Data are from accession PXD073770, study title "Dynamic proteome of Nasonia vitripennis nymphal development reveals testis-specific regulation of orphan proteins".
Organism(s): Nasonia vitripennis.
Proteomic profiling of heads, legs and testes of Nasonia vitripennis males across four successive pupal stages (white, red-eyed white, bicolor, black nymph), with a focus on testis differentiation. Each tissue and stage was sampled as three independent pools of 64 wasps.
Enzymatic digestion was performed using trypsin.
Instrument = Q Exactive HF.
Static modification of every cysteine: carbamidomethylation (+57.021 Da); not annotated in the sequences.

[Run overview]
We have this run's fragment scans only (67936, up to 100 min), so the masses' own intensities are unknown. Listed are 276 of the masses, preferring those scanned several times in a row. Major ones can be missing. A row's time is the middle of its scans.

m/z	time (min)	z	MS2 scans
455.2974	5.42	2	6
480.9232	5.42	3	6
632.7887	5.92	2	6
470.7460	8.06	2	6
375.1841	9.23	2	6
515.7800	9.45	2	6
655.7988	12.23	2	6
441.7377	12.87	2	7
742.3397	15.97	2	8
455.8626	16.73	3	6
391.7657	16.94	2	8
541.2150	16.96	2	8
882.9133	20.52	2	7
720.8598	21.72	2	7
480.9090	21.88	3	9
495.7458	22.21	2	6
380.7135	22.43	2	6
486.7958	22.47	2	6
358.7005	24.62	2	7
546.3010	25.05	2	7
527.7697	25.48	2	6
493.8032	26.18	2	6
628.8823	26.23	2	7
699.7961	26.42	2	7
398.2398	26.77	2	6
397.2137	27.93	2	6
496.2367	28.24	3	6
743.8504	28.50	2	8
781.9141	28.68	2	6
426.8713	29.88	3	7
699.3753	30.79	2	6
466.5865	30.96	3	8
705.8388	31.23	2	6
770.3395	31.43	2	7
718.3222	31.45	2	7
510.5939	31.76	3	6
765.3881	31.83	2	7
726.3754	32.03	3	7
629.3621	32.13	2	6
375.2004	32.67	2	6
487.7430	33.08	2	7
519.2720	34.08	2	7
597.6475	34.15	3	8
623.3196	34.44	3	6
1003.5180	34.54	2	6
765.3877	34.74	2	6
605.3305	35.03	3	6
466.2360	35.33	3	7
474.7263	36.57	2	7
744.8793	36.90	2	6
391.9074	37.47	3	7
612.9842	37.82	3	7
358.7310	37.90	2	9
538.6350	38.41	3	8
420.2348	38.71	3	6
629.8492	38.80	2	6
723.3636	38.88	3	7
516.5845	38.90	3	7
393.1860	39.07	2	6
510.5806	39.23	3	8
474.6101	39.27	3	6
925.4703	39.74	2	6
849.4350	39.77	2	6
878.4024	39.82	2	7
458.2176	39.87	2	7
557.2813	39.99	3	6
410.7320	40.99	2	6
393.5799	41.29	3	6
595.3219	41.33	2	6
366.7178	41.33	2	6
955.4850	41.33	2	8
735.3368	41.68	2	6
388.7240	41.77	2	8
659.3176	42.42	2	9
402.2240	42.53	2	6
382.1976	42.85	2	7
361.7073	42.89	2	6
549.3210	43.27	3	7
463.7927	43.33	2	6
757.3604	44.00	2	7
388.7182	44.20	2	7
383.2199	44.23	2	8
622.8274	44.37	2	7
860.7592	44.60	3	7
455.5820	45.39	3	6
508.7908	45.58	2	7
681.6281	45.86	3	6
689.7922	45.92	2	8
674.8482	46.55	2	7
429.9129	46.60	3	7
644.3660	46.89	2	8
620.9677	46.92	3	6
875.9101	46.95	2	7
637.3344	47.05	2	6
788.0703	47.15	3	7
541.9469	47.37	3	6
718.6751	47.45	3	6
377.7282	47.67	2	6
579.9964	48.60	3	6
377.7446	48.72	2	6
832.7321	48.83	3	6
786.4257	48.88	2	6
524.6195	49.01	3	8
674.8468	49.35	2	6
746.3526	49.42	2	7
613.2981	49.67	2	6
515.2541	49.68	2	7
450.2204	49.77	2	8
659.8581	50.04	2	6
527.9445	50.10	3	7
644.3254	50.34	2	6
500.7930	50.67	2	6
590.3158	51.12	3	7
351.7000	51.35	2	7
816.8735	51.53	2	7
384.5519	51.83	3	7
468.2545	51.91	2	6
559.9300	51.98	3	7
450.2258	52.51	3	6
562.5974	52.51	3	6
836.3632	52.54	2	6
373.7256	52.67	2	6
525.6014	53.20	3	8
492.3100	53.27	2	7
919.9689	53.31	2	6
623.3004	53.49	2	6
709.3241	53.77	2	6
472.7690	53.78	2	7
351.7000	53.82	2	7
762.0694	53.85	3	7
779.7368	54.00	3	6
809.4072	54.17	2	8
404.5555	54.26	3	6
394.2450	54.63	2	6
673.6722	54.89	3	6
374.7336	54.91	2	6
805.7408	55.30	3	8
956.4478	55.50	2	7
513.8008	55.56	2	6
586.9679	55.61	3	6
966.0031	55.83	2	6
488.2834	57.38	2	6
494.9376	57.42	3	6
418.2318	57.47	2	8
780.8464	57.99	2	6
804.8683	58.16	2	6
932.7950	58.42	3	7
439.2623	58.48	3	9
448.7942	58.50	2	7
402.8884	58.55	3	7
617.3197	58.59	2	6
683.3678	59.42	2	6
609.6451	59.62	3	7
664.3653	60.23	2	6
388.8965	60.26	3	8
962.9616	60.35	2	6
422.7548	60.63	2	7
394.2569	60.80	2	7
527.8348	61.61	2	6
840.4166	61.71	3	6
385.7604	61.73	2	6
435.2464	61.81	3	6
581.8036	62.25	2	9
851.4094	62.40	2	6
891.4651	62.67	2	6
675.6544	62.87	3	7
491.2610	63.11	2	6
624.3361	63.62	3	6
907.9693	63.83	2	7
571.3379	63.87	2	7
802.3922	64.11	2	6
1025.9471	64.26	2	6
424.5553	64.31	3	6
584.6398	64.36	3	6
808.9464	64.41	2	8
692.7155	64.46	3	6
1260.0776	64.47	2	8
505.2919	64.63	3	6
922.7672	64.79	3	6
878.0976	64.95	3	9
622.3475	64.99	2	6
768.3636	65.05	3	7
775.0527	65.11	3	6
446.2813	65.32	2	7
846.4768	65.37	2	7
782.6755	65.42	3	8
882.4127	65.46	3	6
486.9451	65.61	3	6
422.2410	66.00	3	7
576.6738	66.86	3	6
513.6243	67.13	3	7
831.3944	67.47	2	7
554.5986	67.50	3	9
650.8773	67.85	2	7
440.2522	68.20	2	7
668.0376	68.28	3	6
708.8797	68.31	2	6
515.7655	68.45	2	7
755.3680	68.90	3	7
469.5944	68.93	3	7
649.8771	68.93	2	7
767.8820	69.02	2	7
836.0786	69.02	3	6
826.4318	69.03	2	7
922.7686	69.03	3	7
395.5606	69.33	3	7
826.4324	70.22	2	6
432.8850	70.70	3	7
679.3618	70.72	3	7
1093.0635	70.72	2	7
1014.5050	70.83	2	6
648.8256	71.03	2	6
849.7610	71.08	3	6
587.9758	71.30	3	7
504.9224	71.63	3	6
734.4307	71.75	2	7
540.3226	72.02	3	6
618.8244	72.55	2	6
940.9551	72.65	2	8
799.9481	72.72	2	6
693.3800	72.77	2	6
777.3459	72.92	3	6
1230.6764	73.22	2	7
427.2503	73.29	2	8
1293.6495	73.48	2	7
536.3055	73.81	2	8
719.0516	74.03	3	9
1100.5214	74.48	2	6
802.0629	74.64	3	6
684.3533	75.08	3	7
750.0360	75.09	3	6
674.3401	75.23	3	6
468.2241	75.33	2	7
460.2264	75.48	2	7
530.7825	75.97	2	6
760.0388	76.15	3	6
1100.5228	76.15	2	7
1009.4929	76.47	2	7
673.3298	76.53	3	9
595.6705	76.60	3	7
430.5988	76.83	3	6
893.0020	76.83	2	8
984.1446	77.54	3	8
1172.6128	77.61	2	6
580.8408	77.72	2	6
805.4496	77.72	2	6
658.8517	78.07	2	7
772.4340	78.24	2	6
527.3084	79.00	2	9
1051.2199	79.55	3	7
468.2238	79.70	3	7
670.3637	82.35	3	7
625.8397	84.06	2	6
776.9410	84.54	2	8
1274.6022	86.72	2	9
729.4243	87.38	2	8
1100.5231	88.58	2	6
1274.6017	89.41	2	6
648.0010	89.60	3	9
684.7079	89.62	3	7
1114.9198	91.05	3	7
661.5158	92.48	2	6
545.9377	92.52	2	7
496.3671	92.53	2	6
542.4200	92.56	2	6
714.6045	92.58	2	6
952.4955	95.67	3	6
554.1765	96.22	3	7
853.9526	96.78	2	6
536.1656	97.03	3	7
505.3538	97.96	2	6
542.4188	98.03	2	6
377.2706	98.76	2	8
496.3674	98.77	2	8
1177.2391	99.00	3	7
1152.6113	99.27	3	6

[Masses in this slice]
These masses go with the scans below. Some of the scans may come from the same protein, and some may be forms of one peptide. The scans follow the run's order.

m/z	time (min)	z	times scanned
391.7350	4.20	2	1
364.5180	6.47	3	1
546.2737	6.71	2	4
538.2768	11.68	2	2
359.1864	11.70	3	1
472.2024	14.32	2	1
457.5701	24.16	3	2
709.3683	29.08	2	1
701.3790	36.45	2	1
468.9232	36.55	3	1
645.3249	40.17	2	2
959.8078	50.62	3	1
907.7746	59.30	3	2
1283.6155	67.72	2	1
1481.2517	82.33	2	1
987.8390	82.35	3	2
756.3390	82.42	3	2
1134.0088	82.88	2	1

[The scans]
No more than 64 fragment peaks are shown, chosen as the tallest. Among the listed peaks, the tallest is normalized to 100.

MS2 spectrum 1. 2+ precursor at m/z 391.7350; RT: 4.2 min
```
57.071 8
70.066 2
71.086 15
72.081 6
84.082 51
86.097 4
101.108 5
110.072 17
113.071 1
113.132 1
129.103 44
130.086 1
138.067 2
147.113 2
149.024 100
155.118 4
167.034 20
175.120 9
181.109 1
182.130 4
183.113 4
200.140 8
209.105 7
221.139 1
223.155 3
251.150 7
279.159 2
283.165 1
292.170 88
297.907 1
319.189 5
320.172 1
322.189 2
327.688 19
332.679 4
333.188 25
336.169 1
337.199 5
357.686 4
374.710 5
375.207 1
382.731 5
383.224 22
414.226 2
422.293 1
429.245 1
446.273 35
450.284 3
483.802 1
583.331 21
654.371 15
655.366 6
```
Best candidate: KAHLGTR
Confidence in the match: 0.99
Explained peaks: 175.120 (y1); 333.188 (y3); 446.273 (y4); 583.331 (y5); 292.170 (y5 2+); 654.371 (y6); 327.688 (y6 2+); 200.140 (b2); 337.199 (b3); 450.284 (b4); 429.245 (y4-NH3); 283.165 (y5-H2O 2+); 182.130 (b2-H2O); 183.113 (b2-NH3); 319.189 (b3-H2O); 320.172 (b3-NH3); 101.108 (a1); 382.731 (parent-H2O 2+); 383.224 (parent-NH3 2+); 181.109 (int. AH-CO); 209.105 (int. AH); 223.155 (int. HL-CO); 251.150 (int. HL); 322.189 (int. AHL); 84.082 (immonium K-NH3); 86.097 (immonium L/I); 110.072 (immonium H)

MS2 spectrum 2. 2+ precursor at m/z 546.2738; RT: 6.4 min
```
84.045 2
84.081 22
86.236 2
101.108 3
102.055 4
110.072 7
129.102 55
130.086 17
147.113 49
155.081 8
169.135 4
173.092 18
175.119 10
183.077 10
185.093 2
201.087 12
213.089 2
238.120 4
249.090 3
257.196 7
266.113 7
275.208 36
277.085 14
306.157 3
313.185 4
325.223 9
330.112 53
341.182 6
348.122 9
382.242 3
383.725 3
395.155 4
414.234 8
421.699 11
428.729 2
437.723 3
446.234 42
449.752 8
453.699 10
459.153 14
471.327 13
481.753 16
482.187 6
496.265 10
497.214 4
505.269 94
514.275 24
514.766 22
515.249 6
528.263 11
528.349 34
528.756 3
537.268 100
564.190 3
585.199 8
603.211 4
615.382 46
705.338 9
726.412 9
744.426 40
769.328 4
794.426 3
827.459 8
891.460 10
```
Best candidate: EAM(+15.99)ESGPVKK
Confidence in the match: 0.99
Explained peaks: 147.113 (y1); 275.208 (y2); 471.327 (y4); 528.349 (y5); 615.382 (y6); 744.426 (y7); 891.460 (y8); 446.234 (y8 2+); 481.753 (y9 2+); 201.087 (b2); 348.122 (b3); 129.102 (y1-H2O); 130.086 (y1-NH3); 257.196 (y2-H2O); 726.412 (y7-H2O); 827.459 (y8-CH4SO); 414.234 (y8-CH4SO 2+); 437.723 (y8-NH3 2+); 449.752 (y9-CH4SO 2+); 183.077 (b2-H2O); 330.112 (b3-H2O); 459.153 (b4-H2O); 603.211 (b6-H2O); 102.055 (a1); 173.092 (a2); 514.275 (parent-CH4SO 2+); 537.268 (parent-H2O 2+); 155.081 (int. GP); 249.090 (int. M(+15.99)E-CO); 277.085 (int. M(+15.99)E); 325.223 (int. PVK); 341.182 (int. SGPV); 382.242 (int. GPVK); 84.045 (immonium E-H2O); 84.081 (immonium K-NH3); 101.108 (immonium K)

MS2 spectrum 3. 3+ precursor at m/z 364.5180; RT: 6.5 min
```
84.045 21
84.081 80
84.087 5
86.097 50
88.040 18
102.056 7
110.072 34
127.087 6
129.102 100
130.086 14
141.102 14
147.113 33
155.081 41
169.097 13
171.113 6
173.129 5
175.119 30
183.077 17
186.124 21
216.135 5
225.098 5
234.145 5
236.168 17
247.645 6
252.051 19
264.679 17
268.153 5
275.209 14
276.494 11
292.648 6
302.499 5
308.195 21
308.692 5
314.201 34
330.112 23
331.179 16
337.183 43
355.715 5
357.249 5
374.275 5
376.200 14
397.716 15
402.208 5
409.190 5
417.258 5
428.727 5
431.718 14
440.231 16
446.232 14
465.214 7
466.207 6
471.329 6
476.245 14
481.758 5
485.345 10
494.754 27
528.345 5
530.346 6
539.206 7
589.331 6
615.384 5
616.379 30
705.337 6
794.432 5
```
Same neutral mass as scan 2, in a different charge state and at about the same time. Shared peaks include scan 2's y1, y2, y4, y5, y6, y8 2+ and y9 2+.
Best candidate: EAM(+15.99)ESGPVKK
Confidence in the match: 0.99
Explained peaks: 147.113 (y1); 275.209 (y2); 374.275 (y3); 471.329 (y4); 236.168 (y4 2+); 528.345 (y5); 264.679 (y5 2+); 615.384 (y6); 308.195 (y6 2+); 446.232 (y8 2+); 481.758 (y9 2+); 129.102 (y1-H2O); 130.086 (y1-NH3); 357.249 (y3-NH3); 183.077 (b2-H2O); 330.112 (b3-H2O); 102.056 (a1); 84.045 (immonium E-H2O); 84.081 (immonium K-NH3)

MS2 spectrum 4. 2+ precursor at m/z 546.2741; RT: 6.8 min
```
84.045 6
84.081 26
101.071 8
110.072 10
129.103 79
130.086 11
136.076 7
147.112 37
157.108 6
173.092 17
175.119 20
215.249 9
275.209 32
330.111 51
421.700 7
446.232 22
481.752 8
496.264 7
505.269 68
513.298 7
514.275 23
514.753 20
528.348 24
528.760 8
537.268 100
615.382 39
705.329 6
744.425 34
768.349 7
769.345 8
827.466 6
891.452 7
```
Same precursor as scan 2 and at about the same time. The peaks in common include scan 2's y1, y2, y5, y6, y7, y8, y8 2+ and y9 2+.
Best candidate: EAM(+15.99)ESGPVKK
Confidence in the match: 0.99
Explained peaks: 147.112 (y1); 275.209 (y2); 528.348 (y5); 615.382 (y6); 744.425 (y7); 891.452 (y8); 446.232 (y8 2+); 481.752 (y9 2+); 129.103 (y1-H2O); 130.086 (y1-NH3); 827.466 (y8-CH4SO); 330.111 (b3-H2O); 173.092 (a2); 514.275 (parent-CH4SO 2+); 537.268 (parent-H2O 2+); 84.045 (immonium E-H2O); 84.081 (immonium K-NH3)

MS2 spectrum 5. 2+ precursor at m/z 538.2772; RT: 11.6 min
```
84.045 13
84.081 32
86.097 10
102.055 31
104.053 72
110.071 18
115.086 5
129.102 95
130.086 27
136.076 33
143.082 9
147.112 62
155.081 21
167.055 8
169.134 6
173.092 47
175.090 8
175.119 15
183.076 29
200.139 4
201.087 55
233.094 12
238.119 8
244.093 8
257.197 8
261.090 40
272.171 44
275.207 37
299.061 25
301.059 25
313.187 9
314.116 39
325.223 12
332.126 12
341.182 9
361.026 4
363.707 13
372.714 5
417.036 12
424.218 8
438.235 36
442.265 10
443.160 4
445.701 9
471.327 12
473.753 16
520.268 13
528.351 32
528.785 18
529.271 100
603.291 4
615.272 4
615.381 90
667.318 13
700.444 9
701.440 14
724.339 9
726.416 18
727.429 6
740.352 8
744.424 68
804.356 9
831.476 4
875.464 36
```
Against scan 3, this peptide measures about 15.99 Da lighter. Recurring here: that scan's y1, y2, y4, y5 and y6. Shifted by that mass, divided by the ion's charge: that scan's y8 2+ to 438.235, y9 2+ to 473.753.
Best candidate: EAMESGPVKK
Confidence in the match: 0.99
Explained peaks: 147.112 (y1); 275.207 (y2); 471.327 (y4); 528.351 (y5); 615.381 (y6); 744.424 (y7); 372.714 (y7 2+); 875.464 (y8); 438.235 (y8 2+); 473.753 (y9 2+); 201.087 (b2); 332.126 (b3); 129.102 (y1-H2O); 130.086 (y1-NH3); 257.197 (y2-H2O); 726.416 (y7-H2O); 363.707 (y7-H2O 2+); 183.076 (b2-H2O); 314.116 (b3-H2O); 443.160 (b4-H2O); 102.055 (a1); 173.092 (a2); 529.271 (parent-H2O 2+); 155.081 (int. GP); 233.094 (int. ME-CO); 261.090 (int. ME); 325.223 (int. PVK); 341.182 (int. SGPV); 84.045 (immonium E-H2O); 84.081 (immonium K-NH3); 104.053 (immonium M)

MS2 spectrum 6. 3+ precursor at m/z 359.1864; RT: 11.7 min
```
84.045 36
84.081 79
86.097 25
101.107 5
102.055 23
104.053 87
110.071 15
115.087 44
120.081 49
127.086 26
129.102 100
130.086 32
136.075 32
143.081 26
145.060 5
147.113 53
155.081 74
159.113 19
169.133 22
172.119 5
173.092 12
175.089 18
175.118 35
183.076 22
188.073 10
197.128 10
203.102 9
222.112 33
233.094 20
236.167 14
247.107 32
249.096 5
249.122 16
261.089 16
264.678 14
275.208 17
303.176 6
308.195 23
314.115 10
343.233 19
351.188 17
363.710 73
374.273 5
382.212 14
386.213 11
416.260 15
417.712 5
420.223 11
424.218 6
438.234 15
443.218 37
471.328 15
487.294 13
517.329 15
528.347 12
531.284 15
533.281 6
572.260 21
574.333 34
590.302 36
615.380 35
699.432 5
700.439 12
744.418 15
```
The same neutral mass as scan 5, in a different charge state and at about the same time. The peaks in common include that scan's y1, y2, y4, y5, y6, y7 and y8 2+.
Best candidate: EAMESGPVKK
Confidence in the match: 0.99
Explained peaks: 147.113 (y1); 275.208 (y2); 374.273 (y3); 471.328 (y4); 236.167 (y4 2+); 528.347 (y5); 264.678 (y5 2+); 615.380 (y6); 308.195 (y6 2+); 744.418 (y7); 438.234 (y8 2+); 129.102 (y1-H2O); 130.086 (y1-NH3); 363.710 (y7-H2O 2+); 183.076 (b2-H2O); 314.115 (b3-H2O); 102.055 (a1); 173.092 (a2); 84.045 (immonium E-H2O); 84.081 (immonium K-NH3); 101.107 (immonium K); 104.053 (immonium M)

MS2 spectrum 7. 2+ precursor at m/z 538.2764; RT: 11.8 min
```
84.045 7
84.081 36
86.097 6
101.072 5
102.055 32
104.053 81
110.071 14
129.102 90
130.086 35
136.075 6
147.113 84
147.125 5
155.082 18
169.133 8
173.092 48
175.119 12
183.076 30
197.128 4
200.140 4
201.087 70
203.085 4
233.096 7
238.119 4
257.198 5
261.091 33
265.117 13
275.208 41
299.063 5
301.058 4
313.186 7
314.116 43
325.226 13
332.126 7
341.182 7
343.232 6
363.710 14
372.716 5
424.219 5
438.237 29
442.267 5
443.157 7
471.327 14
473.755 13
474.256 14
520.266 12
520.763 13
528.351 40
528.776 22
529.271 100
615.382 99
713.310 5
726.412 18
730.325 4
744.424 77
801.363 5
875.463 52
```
The same neutral mass as scan 6, at another charge and at about the same time. Recurring here: that scan's y1, y2, y4, y5, y6, y7 and y8 2+.
Best candidate: EAMESGPVKK
Confidence in the match: 0.99
Explained peaks: 147.113 (y1); 275.208 (y2); 471.327 (y4); 528.351 (y5); 615.382 (y6); 744.424 (y7); 372.716 (y7 2+); 875.463 (y8); 438.237 (y8 2+); 473.755 (y9 2+); 201.087 (b2); 332.126 (b3); 129.102 (y1-H2O); 130.086 (y1-NH3); 257.198 (y2-H2O); 726.412 (y7-H2O); 363.710 (y7-H2O 2+); 183.076 (b2-H2O); 314.116 (b3-H2O); 443.157 (b4-H2O); 102.055 (a1); 173.092 (a2); 529.271 (parent-H2O 2+); 155.082 (int. GP); 169.133 (int. PV-CO); 197.128 (int. PV); 203.085 (int. AM); 233.096 (int. ME-CO); 261.091 (int. ME); 325.226 (int. PVK); 341.182 (int. SGPV); 84.045 (immonium E-H2O); 84.081 (immonium K-NH3); 104.053 (immonium M); 474.256 (y9 2+ isotope)

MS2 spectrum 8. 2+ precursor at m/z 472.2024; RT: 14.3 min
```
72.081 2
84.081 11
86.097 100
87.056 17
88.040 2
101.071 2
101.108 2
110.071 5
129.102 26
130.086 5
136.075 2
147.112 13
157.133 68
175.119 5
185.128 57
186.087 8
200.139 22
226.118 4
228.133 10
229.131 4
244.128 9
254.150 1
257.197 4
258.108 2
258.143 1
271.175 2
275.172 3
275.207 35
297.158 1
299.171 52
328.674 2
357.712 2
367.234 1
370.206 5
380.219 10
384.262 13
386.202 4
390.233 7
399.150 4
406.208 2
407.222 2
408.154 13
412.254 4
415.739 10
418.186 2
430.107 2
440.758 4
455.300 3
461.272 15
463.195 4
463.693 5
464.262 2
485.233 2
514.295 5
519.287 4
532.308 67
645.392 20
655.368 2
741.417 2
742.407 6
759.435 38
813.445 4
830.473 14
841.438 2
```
Best candidate: unidentified
Seems to contain ions of: LANIAADKK (2+), giving 147.112 (y1); 185.128 (b2); 275.207 (y2); 299.171 (b3); 390.233 (y3); 412.254 (b4); 461.272 (y4); 532.308 (y5); 645.392 (y6); 759.435 (y7); 830.473 (y8)

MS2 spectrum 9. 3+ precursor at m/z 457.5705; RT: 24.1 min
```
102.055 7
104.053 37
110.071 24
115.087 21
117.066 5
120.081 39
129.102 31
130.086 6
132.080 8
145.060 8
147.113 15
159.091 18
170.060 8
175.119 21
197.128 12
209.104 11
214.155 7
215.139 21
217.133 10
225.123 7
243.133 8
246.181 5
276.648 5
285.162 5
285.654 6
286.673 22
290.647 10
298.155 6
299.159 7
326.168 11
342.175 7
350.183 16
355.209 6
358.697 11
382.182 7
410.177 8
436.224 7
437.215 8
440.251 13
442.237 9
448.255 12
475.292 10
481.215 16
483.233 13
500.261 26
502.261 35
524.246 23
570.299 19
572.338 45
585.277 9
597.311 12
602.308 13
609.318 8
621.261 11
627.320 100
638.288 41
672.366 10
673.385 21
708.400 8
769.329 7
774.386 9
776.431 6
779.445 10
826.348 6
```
Best candidate: WKANPFGGASHAK
Confidence in the match: 0.99
Explained peaks: 147.113 (y1); 355.209 (y3); 442.237 (y4); 570.299 (y6); 285.654 (y6 2+); 627.320 (y7); 774.386 (y8); 436.224 (y9 2+); 500.261 (b4); 597.311 (b5); 299.159 (b5 2+); 129.102 (y1-H2O); 130.086 (y1-NH3); 276.648 (y6-H2O 2+); 609.318 (y7-H2O); 298.155 (b2-NH3); 483.233 (b4-NH3); 290.647 (b5-NH3 2+); 110.071 (immonium H); 120.081 (immonium F); 159.091 (immonium W)

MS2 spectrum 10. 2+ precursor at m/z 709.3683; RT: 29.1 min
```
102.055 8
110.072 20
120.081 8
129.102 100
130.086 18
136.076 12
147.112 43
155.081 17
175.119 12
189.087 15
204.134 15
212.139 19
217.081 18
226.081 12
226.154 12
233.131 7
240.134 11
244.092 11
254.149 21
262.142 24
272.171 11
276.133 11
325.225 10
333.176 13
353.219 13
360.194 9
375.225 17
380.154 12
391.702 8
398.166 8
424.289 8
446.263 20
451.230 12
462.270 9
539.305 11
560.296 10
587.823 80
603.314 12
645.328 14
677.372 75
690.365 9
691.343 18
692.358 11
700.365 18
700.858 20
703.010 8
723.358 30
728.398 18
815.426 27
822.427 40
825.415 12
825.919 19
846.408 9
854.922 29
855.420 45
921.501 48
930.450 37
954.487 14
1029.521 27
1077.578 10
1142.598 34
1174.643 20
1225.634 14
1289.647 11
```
Best candidate: KM(+15.99)LVDSPNAALDK
Confidence in the match: 0.99
Explained peaks: 147.112 (y1); 262.142 (y2); 375.225 (y3); 446.263 (y4); 728.398 (y7); 815.426 (y8); 930.450 (y9); 1029.521 (y10); 1142.598 (y11); 1289.647 (y12); 645.328 (y12 2+); 276.133 (b2); 603.314 (b5); 451.230 (b8 2+); 129.102 (y1-H2O); 130.086 (y1-NH3); 212.139 (b2-CH4SO); 325.225 (b3-CH4SO); 424.289 (b4-CH4SO); 954.487 (b9-H2O); 677.372 (parent-CH4SO 2+); 700.365 (parent-H2O 2+); 700.858 (parent-NH3 2+); 360.194 (int. M(+15.99)LV)

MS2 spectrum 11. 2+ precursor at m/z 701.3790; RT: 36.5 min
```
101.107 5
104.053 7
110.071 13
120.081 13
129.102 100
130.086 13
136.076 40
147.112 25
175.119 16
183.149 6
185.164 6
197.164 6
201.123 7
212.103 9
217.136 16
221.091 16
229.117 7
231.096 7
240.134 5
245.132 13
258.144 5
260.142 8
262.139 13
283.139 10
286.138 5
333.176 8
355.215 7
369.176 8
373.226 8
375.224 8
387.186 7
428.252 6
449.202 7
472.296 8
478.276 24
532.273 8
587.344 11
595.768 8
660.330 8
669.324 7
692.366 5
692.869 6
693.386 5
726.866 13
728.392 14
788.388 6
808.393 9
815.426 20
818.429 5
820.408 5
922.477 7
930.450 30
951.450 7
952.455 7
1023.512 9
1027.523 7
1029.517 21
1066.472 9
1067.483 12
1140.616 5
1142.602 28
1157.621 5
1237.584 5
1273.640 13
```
Compared with scan 10, the neutral mass is about 15.98 Da lighter. Shared peaks include that scan's y1, y2, y3, y7, y8, y9, y10 and y11. Shifted by that mass: scan 10's y12 to 1273.640.
Best candidate: KMLVDSPNAALDK
Confidence in the match: 0.90
Explained peaks: 147.112 (y1); 262.139 (y2); 375.224 (y3); 728.392 (y7); 815.426 (y8); 930.450 (y9); 1029.517 (y10); 1142.602 (y11); 1273.640 (y12); 260.142 (b2); 373.226 (b3); 472.296 (b4); 1027.523 (b10); 1140.616 (b11); 129.102 (y1-H2O); 130.086 (y1-NH3); 428.252 (y4-H2O); 355.215 (b3-H2O); 101.107 (a1); 692.366 (parent-H2O 2+); 283.139 (int. PNA); 104.053 (immonium M); 692.869 (parent-H2O 2+ isotope)
Probable co-eluting peptide: YGLDYQQAQGEK (2+), giving 221.091 (b2); 333.176 (y3); 449.202 (b4); 532.273 (y5); 660.330 (y6); 788.388 (y7); 951.450 (y8); 1066.472 (y9); 1067.483 (b9)

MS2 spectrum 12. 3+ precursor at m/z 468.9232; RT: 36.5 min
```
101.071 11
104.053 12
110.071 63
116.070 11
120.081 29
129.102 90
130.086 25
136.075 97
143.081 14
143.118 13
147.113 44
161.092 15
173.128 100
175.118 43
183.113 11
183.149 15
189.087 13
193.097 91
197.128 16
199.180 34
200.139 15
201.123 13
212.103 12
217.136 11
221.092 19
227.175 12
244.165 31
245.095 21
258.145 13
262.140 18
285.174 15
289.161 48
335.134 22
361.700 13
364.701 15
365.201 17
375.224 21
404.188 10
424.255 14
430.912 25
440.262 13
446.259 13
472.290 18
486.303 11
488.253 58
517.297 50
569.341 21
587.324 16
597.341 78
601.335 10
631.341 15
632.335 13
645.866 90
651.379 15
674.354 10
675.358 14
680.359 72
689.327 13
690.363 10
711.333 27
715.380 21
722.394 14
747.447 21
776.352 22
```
Best candidate: KMLVDSPNAALDK isolated at M+3
Confidence in the match: 0.90
Explained peaks: 147.113 (y1); 262.140 (y2); 375.224 (y3); 446.259 (y4); 517.297 (y5); 631.341 (y6); 364.701 (y7 2+); 472.290 (b4); 587.324 (b5); 674.354 (b6); 129.102 (y1-H2O); 130.086 (y1-NH3); 104.053 (immonium M); 365.201 (y7 2+ isotope); 675.358 (b6 isotope)

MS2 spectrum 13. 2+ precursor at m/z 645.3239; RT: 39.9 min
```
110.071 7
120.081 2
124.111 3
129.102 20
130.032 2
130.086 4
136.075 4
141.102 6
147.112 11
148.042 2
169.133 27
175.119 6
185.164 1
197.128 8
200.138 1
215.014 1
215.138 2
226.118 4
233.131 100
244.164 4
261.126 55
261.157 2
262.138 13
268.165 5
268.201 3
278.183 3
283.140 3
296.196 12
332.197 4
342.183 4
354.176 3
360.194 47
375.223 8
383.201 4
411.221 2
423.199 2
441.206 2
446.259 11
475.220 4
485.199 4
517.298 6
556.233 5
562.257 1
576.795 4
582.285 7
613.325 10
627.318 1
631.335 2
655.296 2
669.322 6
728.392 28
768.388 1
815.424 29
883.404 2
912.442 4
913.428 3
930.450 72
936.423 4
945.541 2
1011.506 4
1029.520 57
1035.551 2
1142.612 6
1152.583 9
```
Compared with scan 10, the neutral mass is about 128.09 Da lighter. Recurring here: scan 10's y2, y3, y4, y7, y8, y9, y10 and y11. Shifted by that mass: scan 10's b5 to 475.220 (b4 here).
Best candidate: M(+15.99)LVDSPNAALDK
Confidence in the match: 0.99
Explained peaks: 147.112 (y1); 262.138 (y2); 375.223 (y3); 446.259 (y4); 517.298 (y5); 631.335 (y6); 728.392 (y7); 815.424 (y8); 930.450 (y9); 1029.520 (y10); 1142.612 (y11); 261.126 (b2); 360.194 (b3); 475.220 (b4); 562.257 (b5); 129.102 (y1-H2O); 130.086 (y1-NH3); 613.325 (y6-H2O); 912.442 (y9-H2O); 913.428 (y9-NH3); 1011.506 (y10-H2O); 197.128 (b2-CH4SO); 296.196 (b3-CH4SO); 342.183 (b3-H2O); 411.221 (b4-CH4SO); 233.131 (a2); 332.197 (a3); 283.140 (int. PNA); 354.176 (int. PNAA); 582.285 (int. PNAALD)

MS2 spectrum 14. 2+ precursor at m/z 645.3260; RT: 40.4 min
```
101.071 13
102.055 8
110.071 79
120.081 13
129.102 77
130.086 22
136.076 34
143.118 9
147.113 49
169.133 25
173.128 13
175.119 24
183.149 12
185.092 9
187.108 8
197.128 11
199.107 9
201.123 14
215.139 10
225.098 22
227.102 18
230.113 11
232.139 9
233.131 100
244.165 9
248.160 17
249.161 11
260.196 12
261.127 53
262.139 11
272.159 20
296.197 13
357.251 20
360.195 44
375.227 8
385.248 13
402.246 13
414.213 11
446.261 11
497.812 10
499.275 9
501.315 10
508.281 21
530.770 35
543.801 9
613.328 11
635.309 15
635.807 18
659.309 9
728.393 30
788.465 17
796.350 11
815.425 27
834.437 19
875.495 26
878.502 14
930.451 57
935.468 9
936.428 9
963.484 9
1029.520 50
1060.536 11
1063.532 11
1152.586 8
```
Same precursor as scan 13. The peaks in common include that scan's y1, y2, y3, y4, y7, y8, y9 and y10.
Best candidate: M(+15.99)LVDSPNAALDK
Confidence in the match: 0.99
Explained peaks: 147.113 (y1); 262.139 (y2); 375.227 (y3); 446.261 (y4); 728.393 (y7); 815.425 (y8); 930.451 (y9); 1029.520 (y10); 261.127 (b2); 360.195 (b3); 659.309 (b6); 129.102 (y1-H2O); 130.086 (y1-NH3); 613.328 (y6-H2O); 197.128 (b2-CH4SO); 296.197 (b3-CH4SO); 233.131 (a2)

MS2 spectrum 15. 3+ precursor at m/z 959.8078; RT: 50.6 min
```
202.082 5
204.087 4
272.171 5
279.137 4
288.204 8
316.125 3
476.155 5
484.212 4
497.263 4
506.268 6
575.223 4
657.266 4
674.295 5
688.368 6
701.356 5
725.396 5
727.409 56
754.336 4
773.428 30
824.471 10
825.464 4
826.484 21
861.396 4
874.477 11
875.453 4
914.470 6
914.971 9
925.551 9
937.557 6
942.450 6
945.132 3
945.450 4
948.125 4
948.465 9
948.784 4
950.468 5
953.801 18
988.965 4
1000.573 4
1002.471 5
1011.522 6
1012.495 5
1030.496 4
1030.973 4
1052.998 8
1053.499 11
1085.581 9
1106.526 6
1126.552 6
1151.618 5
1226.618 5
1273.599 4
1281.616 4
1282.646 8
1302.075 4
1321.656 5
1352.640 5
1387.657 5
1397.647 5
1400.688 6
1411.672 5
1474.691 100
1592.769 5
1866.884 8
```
Best candidate: RNNNILVLCETYNFDHTPTASNKR
Confidence in the match: 0.90
Explained peaks: 773.428 (y7); 874.477 (y8); 1011.522 (y9); 506.268 (y9 2+); 1126.552 (y10); 1387.657 (y12); 725.396 (b6); 824.471 (b7); 937.557 (b8); 1226.618 (b10); 1866.884 (b15); 1002.471 (b16 2+); 1052.998 (b17 2+); 497.263 (y9-H2O 2+); 1352.640 (y23-NH3 2+); 953.801 (parent-H2O 3+); 1053.499 (b17 2+ isotope)

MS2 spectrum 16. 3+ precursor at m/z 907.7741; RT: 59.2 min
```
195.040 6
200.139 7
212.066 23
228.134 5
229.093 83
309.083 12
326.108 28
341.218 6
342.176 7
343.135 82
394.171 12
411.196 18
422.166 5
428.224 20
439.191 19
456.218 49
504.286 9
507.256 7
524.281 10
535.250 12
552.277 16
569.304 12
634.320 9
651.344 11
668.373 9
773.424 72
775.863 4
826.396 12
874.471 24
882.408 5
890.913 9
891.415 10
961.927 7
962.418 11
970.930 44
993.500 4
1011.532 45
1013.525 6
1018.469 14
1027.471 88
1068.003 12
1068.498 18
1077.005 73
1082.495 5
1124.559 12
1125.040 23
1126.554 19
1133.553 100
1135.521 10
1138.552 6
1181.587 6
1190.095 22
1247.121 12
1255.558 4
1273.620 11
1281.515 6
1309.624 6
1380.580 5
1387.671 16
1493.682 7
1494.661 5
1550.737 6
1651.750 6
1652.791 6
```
Against scan 15, this peptide measures about 156.10 Da lighter. Recurring here: that scan's y7, y8, y9, y10 and y12. Shifted by that mass: that scan's b6 to 569.304 (b5 here), b7 to 668.373 (b6 here).
Best candidate: NNNILVLCETYNFDHTPTASNKR
Confidence in the match: 0.99
Explained peaks: 504.286 (y4); 773.424 (y7); 874.471 (y8); 1011.532 (y9); 1126.554 (y10); 1273.620 (y11); 1387.671 (y12); 1550.737 (y13); 775.863 (y13 2+); 826.396 (y14 2+); 890.913 (y15 2+); 970.930 (y16 2+); 1027.471 (y17 2+); 1077.005 (y18 2+); 1133.553 (y19 2+); 1190.095 (y20 2+); 1247.121 (y21 2+); 229.093 (b2); 343.135 (b3); 456.218 (b4); 569.304 (b5); 668.373 (b6); 882.408 (y15-NH3 2+); 961.927 (y16-H2O 2+); 962.418 (y16-NH3 2+); 1018.469 (y17-H2O 2+); 1068.003 (y18-H2O 2+); 1068.498 (y18-NH3 2+); 1125.040 (y19-NH3 2+); 1181.587 (y20-NH3 2+); 212.066 (b2-NH3); 326.108 (b3-NH3); 439.191 (b4-NH3); 552.277 (b5-NH3); 651.344 (b6-NH3); 428.224 (a4); 200.139 (int. NI-CO); 228.134 (int. NI); 341.218 (int. NIL); 342.176 (int. NNI); 891.415 (y15 2+ isotope)

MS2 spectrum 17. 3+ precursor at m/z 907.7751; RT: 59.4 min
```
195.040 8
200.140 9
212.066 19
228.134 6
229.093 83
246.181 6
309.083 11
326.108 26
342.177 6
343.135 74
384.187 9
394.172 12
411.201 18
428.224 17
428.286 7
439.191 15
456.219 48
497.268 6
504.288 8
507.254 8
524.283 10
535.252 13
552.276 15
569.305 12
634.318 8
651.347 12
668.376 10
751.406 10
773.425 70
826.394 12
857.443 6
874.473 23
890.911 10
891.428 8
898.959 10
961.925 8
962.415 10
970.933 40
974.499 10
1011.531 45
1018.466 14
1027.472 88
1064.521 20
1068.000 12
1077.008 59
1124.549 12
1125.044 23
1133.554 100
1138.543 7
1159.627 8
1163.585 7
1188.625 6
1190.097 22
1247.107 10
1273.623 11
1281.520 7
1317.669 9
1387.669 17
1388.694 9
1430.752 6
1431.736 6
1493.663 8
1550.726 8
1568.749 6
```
The same precursor as scan 16 and at about the same time. The peaks in common include that scan's y14 2+, y15 2+, y16 2+, y17 2+, y18 2+, y19 2+, y20 2+ and y21 2+.
Best candidate: NNNILVLCETYNFDHTPTASNKR
Confidence in the match: 0.99
Explained peaks: 504.288 (y4); 773.425 (y7); 874.473 (y8); 1011.531 (y9); 1273.623 (y11); 1387.669 (y12); 1550.726 (y13); 826.394 (y14 2+); 890.911 (y15 2+); 970.933 (y16 2+); 1027.472 (y17 2+); 1077.008 (y18 2+); 1133.554 (y19 2+); 1190.097 (y20 2+); 1247.107 (y21 2+); 229.093 (b2); 343.135 (b3); 456.219 (b4); 569.305 (b5); 668.376 (b6); 857.443 (y8-NH3); 497.268 (y9-H2O 2+); 961.925 (y16-H2O 2+); 962.415 (y16-NH3 2+); 1018.466 (y17-H2O 2+); 1068.000 (y18-H2O 2+); 1124.549 (y19-H2O 2+); 1125.044 (y19-NH3 2+); 212.066 (b2-NH3); 326.108 (b3-NH3); 439.191 (b4-NH3); 552.276 (b5-NH3); 651.347 (b6-NH3); 428.224 (a4); 200.140 (int. NI-CO); 228.134 (int. NI); 342.177 (int. NNI)
Probable co-eluting peptide: TPNALETLHAEEYVVK (2+), giving 246.181 (y2); 384.187 (b4); 974.499 (y8); 1188.625 (y10); 1317.669 (y11); 1430.752 (y12); 1568.749 (b14)

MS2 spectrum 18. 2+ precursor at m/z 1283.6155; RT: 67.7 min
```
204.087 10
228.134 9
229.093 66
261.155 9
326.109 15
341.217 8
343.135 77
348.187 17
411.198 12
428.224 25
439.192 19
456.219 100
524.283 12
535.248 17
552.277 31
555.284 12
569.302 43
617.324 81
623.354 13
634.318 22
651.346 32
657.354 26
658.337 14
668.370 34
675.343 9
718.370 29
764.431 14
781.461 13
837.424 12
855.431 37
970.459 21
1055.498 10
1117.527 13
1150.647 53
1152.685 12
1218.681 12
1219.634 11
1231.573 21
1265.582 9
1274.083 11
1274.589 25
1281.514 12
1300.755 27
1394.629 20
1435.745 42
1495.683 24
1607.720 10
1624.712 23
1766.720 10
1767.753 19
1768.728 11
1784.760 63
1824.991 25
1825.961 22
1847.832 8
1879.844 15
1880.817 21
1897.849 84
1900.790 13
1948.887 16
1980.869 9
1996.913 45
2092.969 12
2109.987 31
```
Best candidate: NNNILVLCETYNFDHTPTASNK isolated at M+1
Confidence in the match: 0.99
Explained peaks: 261.155 (y2); 348.187 (y3); 617.324 (y6); 718.370 (y7); 855.431 (y8); 970.459 (y9); 1117.527 (y10); 1231.573 (y11); 1394.629 (y12); 1495.683 (y13); 1624.712 (y14); 1784.760 (y15); 1897.849 (y16); 1996.913 (y17); 2109.987 (y18); 1055.498 (y18 2+); 229.093 (b2); 343.135 (b3); 456.219 (b4); 569.302 (b5); 668.370 (b6); 781.461 (b7); 1847.832 (b15); 1948.887 (b16); 837.424 (y8-H2O); 1879.844 (y16-H2O); 1880.817 (y16-NH3); 2092.969 (y18-NH3); 326.109 (b3-NH3); 439.192 (b4-NH3); 552.277 (b5-NH3); 651.346 (b6-NH3); 764.431 (b7-NH3); 428.224 (a4); 1274.589 (parent-NH3 2+); 228.134 (int. NI); 341.217 (int. NIL)

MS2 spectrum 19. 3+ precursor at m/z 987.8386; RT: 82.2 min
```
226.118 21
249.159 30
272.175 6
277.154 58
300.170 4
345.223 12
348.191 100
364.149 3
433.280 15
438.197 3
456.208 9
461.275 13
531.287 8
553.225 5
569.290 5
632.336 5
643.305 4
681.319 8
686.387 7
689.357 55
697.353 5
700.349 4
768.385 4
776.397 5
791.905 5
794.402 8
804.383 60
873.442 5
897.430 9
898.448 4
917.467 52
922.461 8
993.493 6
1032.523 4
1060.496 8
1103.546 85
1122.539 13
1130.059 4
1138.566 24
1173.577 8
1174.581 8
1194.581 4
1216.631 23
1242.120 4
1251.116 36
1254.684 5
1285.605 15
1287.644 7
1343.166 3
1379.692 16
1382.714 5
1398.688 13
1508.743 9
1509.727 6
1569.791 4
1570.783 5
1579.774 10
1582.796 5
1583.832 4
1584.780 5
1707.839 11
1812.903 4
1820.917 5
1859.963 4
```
Best candidate: YLALPQPDDKIQAEYIWIDGTGEGIR
Confidence in the match: 0.99
Explained peaks: 345.223 (y3); 531.287 (y5); 632.336 (y6); 689.357 (y7); 804.383 (y8); 917.467 (y9); 1103.546 (y10); 1216.631 (y11); 1379.692 (y12); 1508.743 (y13); 1579.774 (y14); 1707.839 (y15); 1820.917 (y16); 1032.523 (y18 2+); 1138.566 (y20 2+); 1251.116 (y22 2+); 1343.166 (y24 2+); 277.154 (b2); 348.191 (b3); 461.275 (b4); 686.387 (b6); 1582.796 (b14); 791.905 (b14 2+); 873.442 (b15 2+); 1130.059 (y20-NH3 2+); 1242.120 (y22-H2O 2+); 249.159 (a2); 433.280 (a4); 226.118 (int. PQ); 272.175 (int. IW-CO); 300.170 (int. IW); 364.149 (int. AEY); 438.197 (int. PQPD); 456.208 (int. PDDK); 553.225 (int. PQPDD); 569.290 (int. PDDKI); 681.319 (int. PQPDDK); 697.353 (int. PDDKIQ)

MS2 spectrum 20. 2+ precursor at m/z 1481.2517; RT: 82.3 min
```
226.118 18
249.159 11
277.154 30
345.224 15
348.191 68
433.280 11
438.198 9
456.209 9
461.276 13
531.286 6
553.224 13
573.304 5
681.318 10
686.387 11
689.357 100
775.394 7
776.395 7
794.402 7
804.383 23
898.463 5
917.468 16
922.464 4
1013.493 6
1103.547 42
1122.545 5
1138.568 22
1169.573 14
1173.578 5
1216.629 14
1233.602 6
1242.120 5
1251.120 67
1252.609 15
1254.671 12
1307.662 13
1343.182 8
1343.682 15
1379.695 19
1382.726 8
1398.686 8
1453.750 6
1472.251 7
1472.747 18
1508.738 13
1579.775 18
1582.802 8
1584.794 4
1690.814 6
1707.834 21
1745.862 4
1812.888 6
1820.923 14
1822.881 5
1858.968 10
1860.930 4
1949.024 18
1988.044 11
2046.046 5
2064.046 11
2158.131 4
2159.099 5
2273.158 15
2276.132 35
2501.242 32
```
The same neutral mass as scan 19, in a different charge state and at about the same time. Shared peaks include that scan's y12, y13, y14, y15, y16, y20 2+, y22 2+ and y24 2+.
Best candidate: YLALPQPDDKIQAEYIWIDGTGEGIR
Confidence in the match: 0.99
Explained peaks: 345.224 (y3); 531.286 (y5); 689.357 (y7); 804.383 (y8); 917.468 (y9); 1103.547 (y10); 1216.629 (y11); 1379.695 (y12); 1508.738 (y13); 1579.775 (y14); 1707.834 (y15); 1820.923 (y16); 1949.024 (y17); 2064.046 (y18); 2276.132 (y20); 1138.568 (y20 2+); 2501.242 (y22); 1251.120 (y22 2+); 1307.662 (y23 2+); 1343.182 (y24 2+); 277.154 (b2); 348.191 (b3); 461.276 (b4); 686.387 (b6); 898.463 (b8); 1013.493 (b9); 1254.671 (b11); 1382.726 (b12); 1453.750 (b13); 1582.802 (b14); 1745.862 (b15); 1858.968 (b16); 2158.131 (b18); 2273.158 (b19); 1690.814 (y15-NH3); 2046.046 (y18-H2O); 1242.120 (y22-H2O 2+); 249.159 (a2); 433.280 (a4); 1472.251 (parent-H2O 2+); 1472.747 (parent-NH3 2+); 226.118 (int. PQ); 438.198 (int. PQPD); 456.209 (int. PDDK); 553.224 (int. PQPDD); 681.318 (int. PQPDDK); 1343.682 (y24 2+ isotope)

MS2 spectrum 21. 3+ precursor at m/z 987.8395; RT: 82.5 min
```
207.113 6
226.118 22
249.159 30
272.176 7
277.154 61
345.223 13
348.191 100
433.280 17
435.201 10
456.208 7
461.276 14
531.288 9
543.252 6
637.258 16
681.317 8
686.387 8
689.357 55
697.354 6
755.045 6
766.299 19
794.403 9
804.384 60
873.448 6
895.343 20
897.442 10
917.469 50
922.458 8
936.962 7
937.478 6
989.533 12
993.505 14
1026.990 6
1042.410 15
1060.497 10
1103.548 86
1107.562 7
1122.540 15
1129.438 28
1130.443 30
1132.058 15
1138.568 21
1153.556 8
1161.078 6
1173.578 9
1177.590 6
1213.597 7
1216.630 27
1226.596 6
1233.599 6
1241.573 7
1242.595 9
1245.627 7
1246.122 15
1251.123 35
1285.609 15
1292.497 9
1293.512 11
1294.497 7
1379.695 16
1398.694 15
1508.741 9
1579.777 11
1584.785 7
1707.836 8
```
Same precursor as scan 19 and at about the same time. Shared peaks include that scan's y10, y11, y12, y13, y14, y15, y20 2+ and y22 2+.
Best candidate: YLALPQPDDKIQAEYIWIDGTGEGIR
Confidence in the match: 0.99
Explained peaks: 345.223 (y3); 531.288 (y5); 689.357 (y7); 804.384 (y8); 917.469 (y9); 1103.548 (y10); 1216.630 (y11); 1379.695 (y12); 1508.741 (y13); 1579.777 (y14); 1707.836 (y15); 1138.568 (y20 2+); 1251.123 (y22 2+); 277.154 (b2); 348.191 (b3); 461.276 (b4); 686.387 (b6); 873.448 (b15 2+); 1242.595 (y22-NH3 2+); 249.159 (a2); 433.280 (a4); 226.118 (int. PQ); 456.208 (int. PDDK); 681.317 (int. PQPDDK); 697.354 (int. PDDKIQ)

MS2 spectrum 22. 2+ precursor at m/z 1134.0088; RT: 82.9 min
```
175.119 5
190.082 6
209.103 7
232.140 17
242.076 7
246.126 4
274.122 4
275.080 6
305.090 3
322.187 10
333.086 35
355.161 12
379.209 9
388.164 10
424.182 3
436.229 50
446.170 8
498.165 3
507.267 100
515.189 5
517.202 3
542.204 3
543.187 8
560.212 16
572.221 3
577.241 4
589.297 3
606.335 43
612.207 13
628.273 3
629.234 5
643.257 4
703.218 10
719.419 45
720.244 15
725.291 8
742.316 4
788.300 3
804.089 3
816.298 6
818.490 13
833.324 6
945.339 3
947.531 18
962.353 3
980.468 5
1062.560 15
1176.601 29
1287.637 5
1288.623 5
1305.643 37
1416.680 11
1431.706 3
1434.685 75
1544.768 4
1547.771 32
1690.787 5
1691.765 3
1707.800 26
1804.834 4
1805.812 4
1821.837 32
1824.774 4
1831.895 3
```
Best candidate: DGCLNCIEENDEVLVAGFGR
Confidence in the match: 0.99
Explained peaks: 175.119 (y1); 232.140 (y2); 379.209 (y3); 436.229 (y4); 507.267 (y5); 606.335 (y6); 719.419 (y7); 818.490 (y8); 947.531 (y9); 1062.560 (y10); 1176.601 (y11); 1305.643 (y12); 1434.685 (y13); 1547.771 (y14); 1707.800 (y15); 1821.837 (y16); 333.086 (b3); 446.170 (b4); 560.212 (b5); 720.244 (b6); 833.324 (b7); 1287.637 (y12-H2O); 1288.623 (y12-NH3); 1416.680 (y13-H2O); 1690.787 (y15-NH3); 542.204 (b5-H2O); 543.187 (b5-NH3); 703.218 (b6-NH3); 816.298 (b7-NH3); 945.339 (b8-NH3); 305.090 (a3); 246.126 (int. CL-CO); 274.122 (int. CL); 275.080 (int. NC); 388.164 (int. CLN)

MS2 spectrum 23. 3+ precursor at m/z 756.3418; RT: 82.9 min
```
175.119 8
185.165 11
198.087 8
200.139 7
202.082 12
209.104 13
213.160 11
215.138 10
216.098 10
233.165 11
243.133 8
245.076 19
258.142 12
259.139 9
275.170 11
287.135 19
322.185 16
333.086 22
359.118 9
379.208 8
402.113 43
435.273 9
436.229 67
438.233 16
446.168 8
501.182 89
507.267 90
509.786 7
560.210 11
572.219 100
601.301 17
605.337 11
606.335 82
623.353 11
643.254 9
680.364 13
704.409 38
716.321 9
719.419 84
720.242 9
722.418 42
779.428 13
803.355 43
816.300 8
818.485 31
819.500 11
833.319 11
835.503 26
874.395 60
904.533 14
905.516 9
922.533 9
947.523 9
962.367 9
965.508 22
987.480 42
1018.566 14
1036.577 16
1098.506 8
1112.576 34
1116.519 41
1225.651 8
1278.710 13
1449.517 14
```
The same neutral mass as scan 22, in a different charge state and at about the same time. The peaks in common include that scan's y1, y3, y4, y5, y6, y7, y8 and y9.
Best candidate: DGCLNCIEENDEVLVAGFGR
Confidence in the match: 0.99
Explained peaks: 175.119 (y1); 379.208 (y3); 436.229 (y4); 507.267 (y5); 606.335 (y6); 719.419 (y7); 818.485 (y8); 947.523 (y9); 333.086 (b3); 446.168 (b4); 560.210 (b5); 720.242 (b6); 833.319 (b7); 962.367 (b8); 1449.517 (b12); 816.300 (b7-NH3); 359.118 (int. END)
Probable co-eluting peptide: AHLLSTVISNIEIASDYYQK (3+), giving 209.104 (b2); 275.170 (y2); 322.185 (b3); 435.273 (b4); 438.233 (y3); 623.353 (b6); 716.321 (y5); 722.418 (b7); 803.355 (y6); 835.503 (b8); 874.395 (y7); 922.533 (b9); 987.480 (y8); 1036.577 (b10); 1116.519 (y9)

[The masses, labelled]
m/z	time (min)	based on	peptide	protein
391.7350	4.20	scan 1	KAHLGTR	Small ribosomal subunit protein uS12 (A0A7M7G2H5)
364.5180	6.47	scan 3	EAM(+15.99)ESGPVKK	Glutamine synthetase (A0A7M7IQ76)
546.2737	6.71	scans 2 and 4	EAM(+15.99)ESGPVKK	Glutamine synthetase (A0A7M7IQ76)
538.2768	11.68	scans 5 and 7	EAMESGPVKK	Glutamine synthetase (A0A7M7IQ76)
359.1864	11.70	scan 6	EAMESGPVKK	Glutamine synthetase (A0A7M7IQ76)
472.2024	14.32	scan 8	no label	-
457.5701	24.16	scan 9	WKANPFGGASHAK	Small ribosomal subunit protein uS12 (A0A7M7G2H5)
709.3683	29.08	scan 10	KM(+15.99)LVDSPNAALDK	Glutamine synthetase (A0A7M7IQ76)
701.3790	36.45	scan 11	KMLVDSPNAALDK	Glutamine synthetase (A0A7M7IQ76)
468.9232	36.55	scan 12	KMLVDSPNAALDK isolated at M+3	Glutamine synthetase (A0A7M7IQ76)
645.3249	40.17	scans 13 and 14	M(+15.99)LVDSPNAALDK	Glutamine synthetase (A0A7M7IQ76)
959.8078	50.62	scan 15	RNNNILVLCETYNFDHTPTASNKR	Glutamine synthetase (A0A7M7IQ76)
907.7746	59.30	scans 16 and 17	NNNILVLCETYNFDHTPTASNKR	Glutamine synthetase (A0A7M7IQ76)
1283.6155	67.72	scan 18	NNNILVLCETYNFDHTPTASNK isolated at M+1	Glutamine synthetase (A0A7M7IQ76)
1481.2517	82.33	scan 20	YLALPQPDDKIQAEYIWIDGTGEGIR	Glutamine synthetase (A0A7M7IQ76)
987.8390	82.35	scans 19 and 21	YLALPQPDDKIQAEYIWIDGTGEGIR	Glutamine synthetase (A0A7M7IQ76)
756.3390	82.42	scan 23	DGCLNCIEENDEVLVAGFGR	Small ribosomal subunit protein uS12 (A0A7M7G2H5)
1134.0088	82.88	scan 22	DGCLNCIEENDEVLVAGFGR	Small ribosomal subunit protein uS12 (A0A7M7G2H5)

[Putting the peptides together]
- Scans 1, 9, 22 and 23: 3 peptides of Small ribosomal subunit protein uS12 (100118869, A0A7M7G2H5). These scans cover residues 29-48 and 88-107 of its 143 residues.
- Scans 2, 3, 4, 5, 6, 7, 10, 11, 12, 13, 14, 15, 16, 17, 18, 19, 20 and 21: 7 peptides of Glutamine synthetase (A0A7M7IQ76). These scans cover residues 4-16, 22-47, 97-120 and 125-134 of its 371 residues.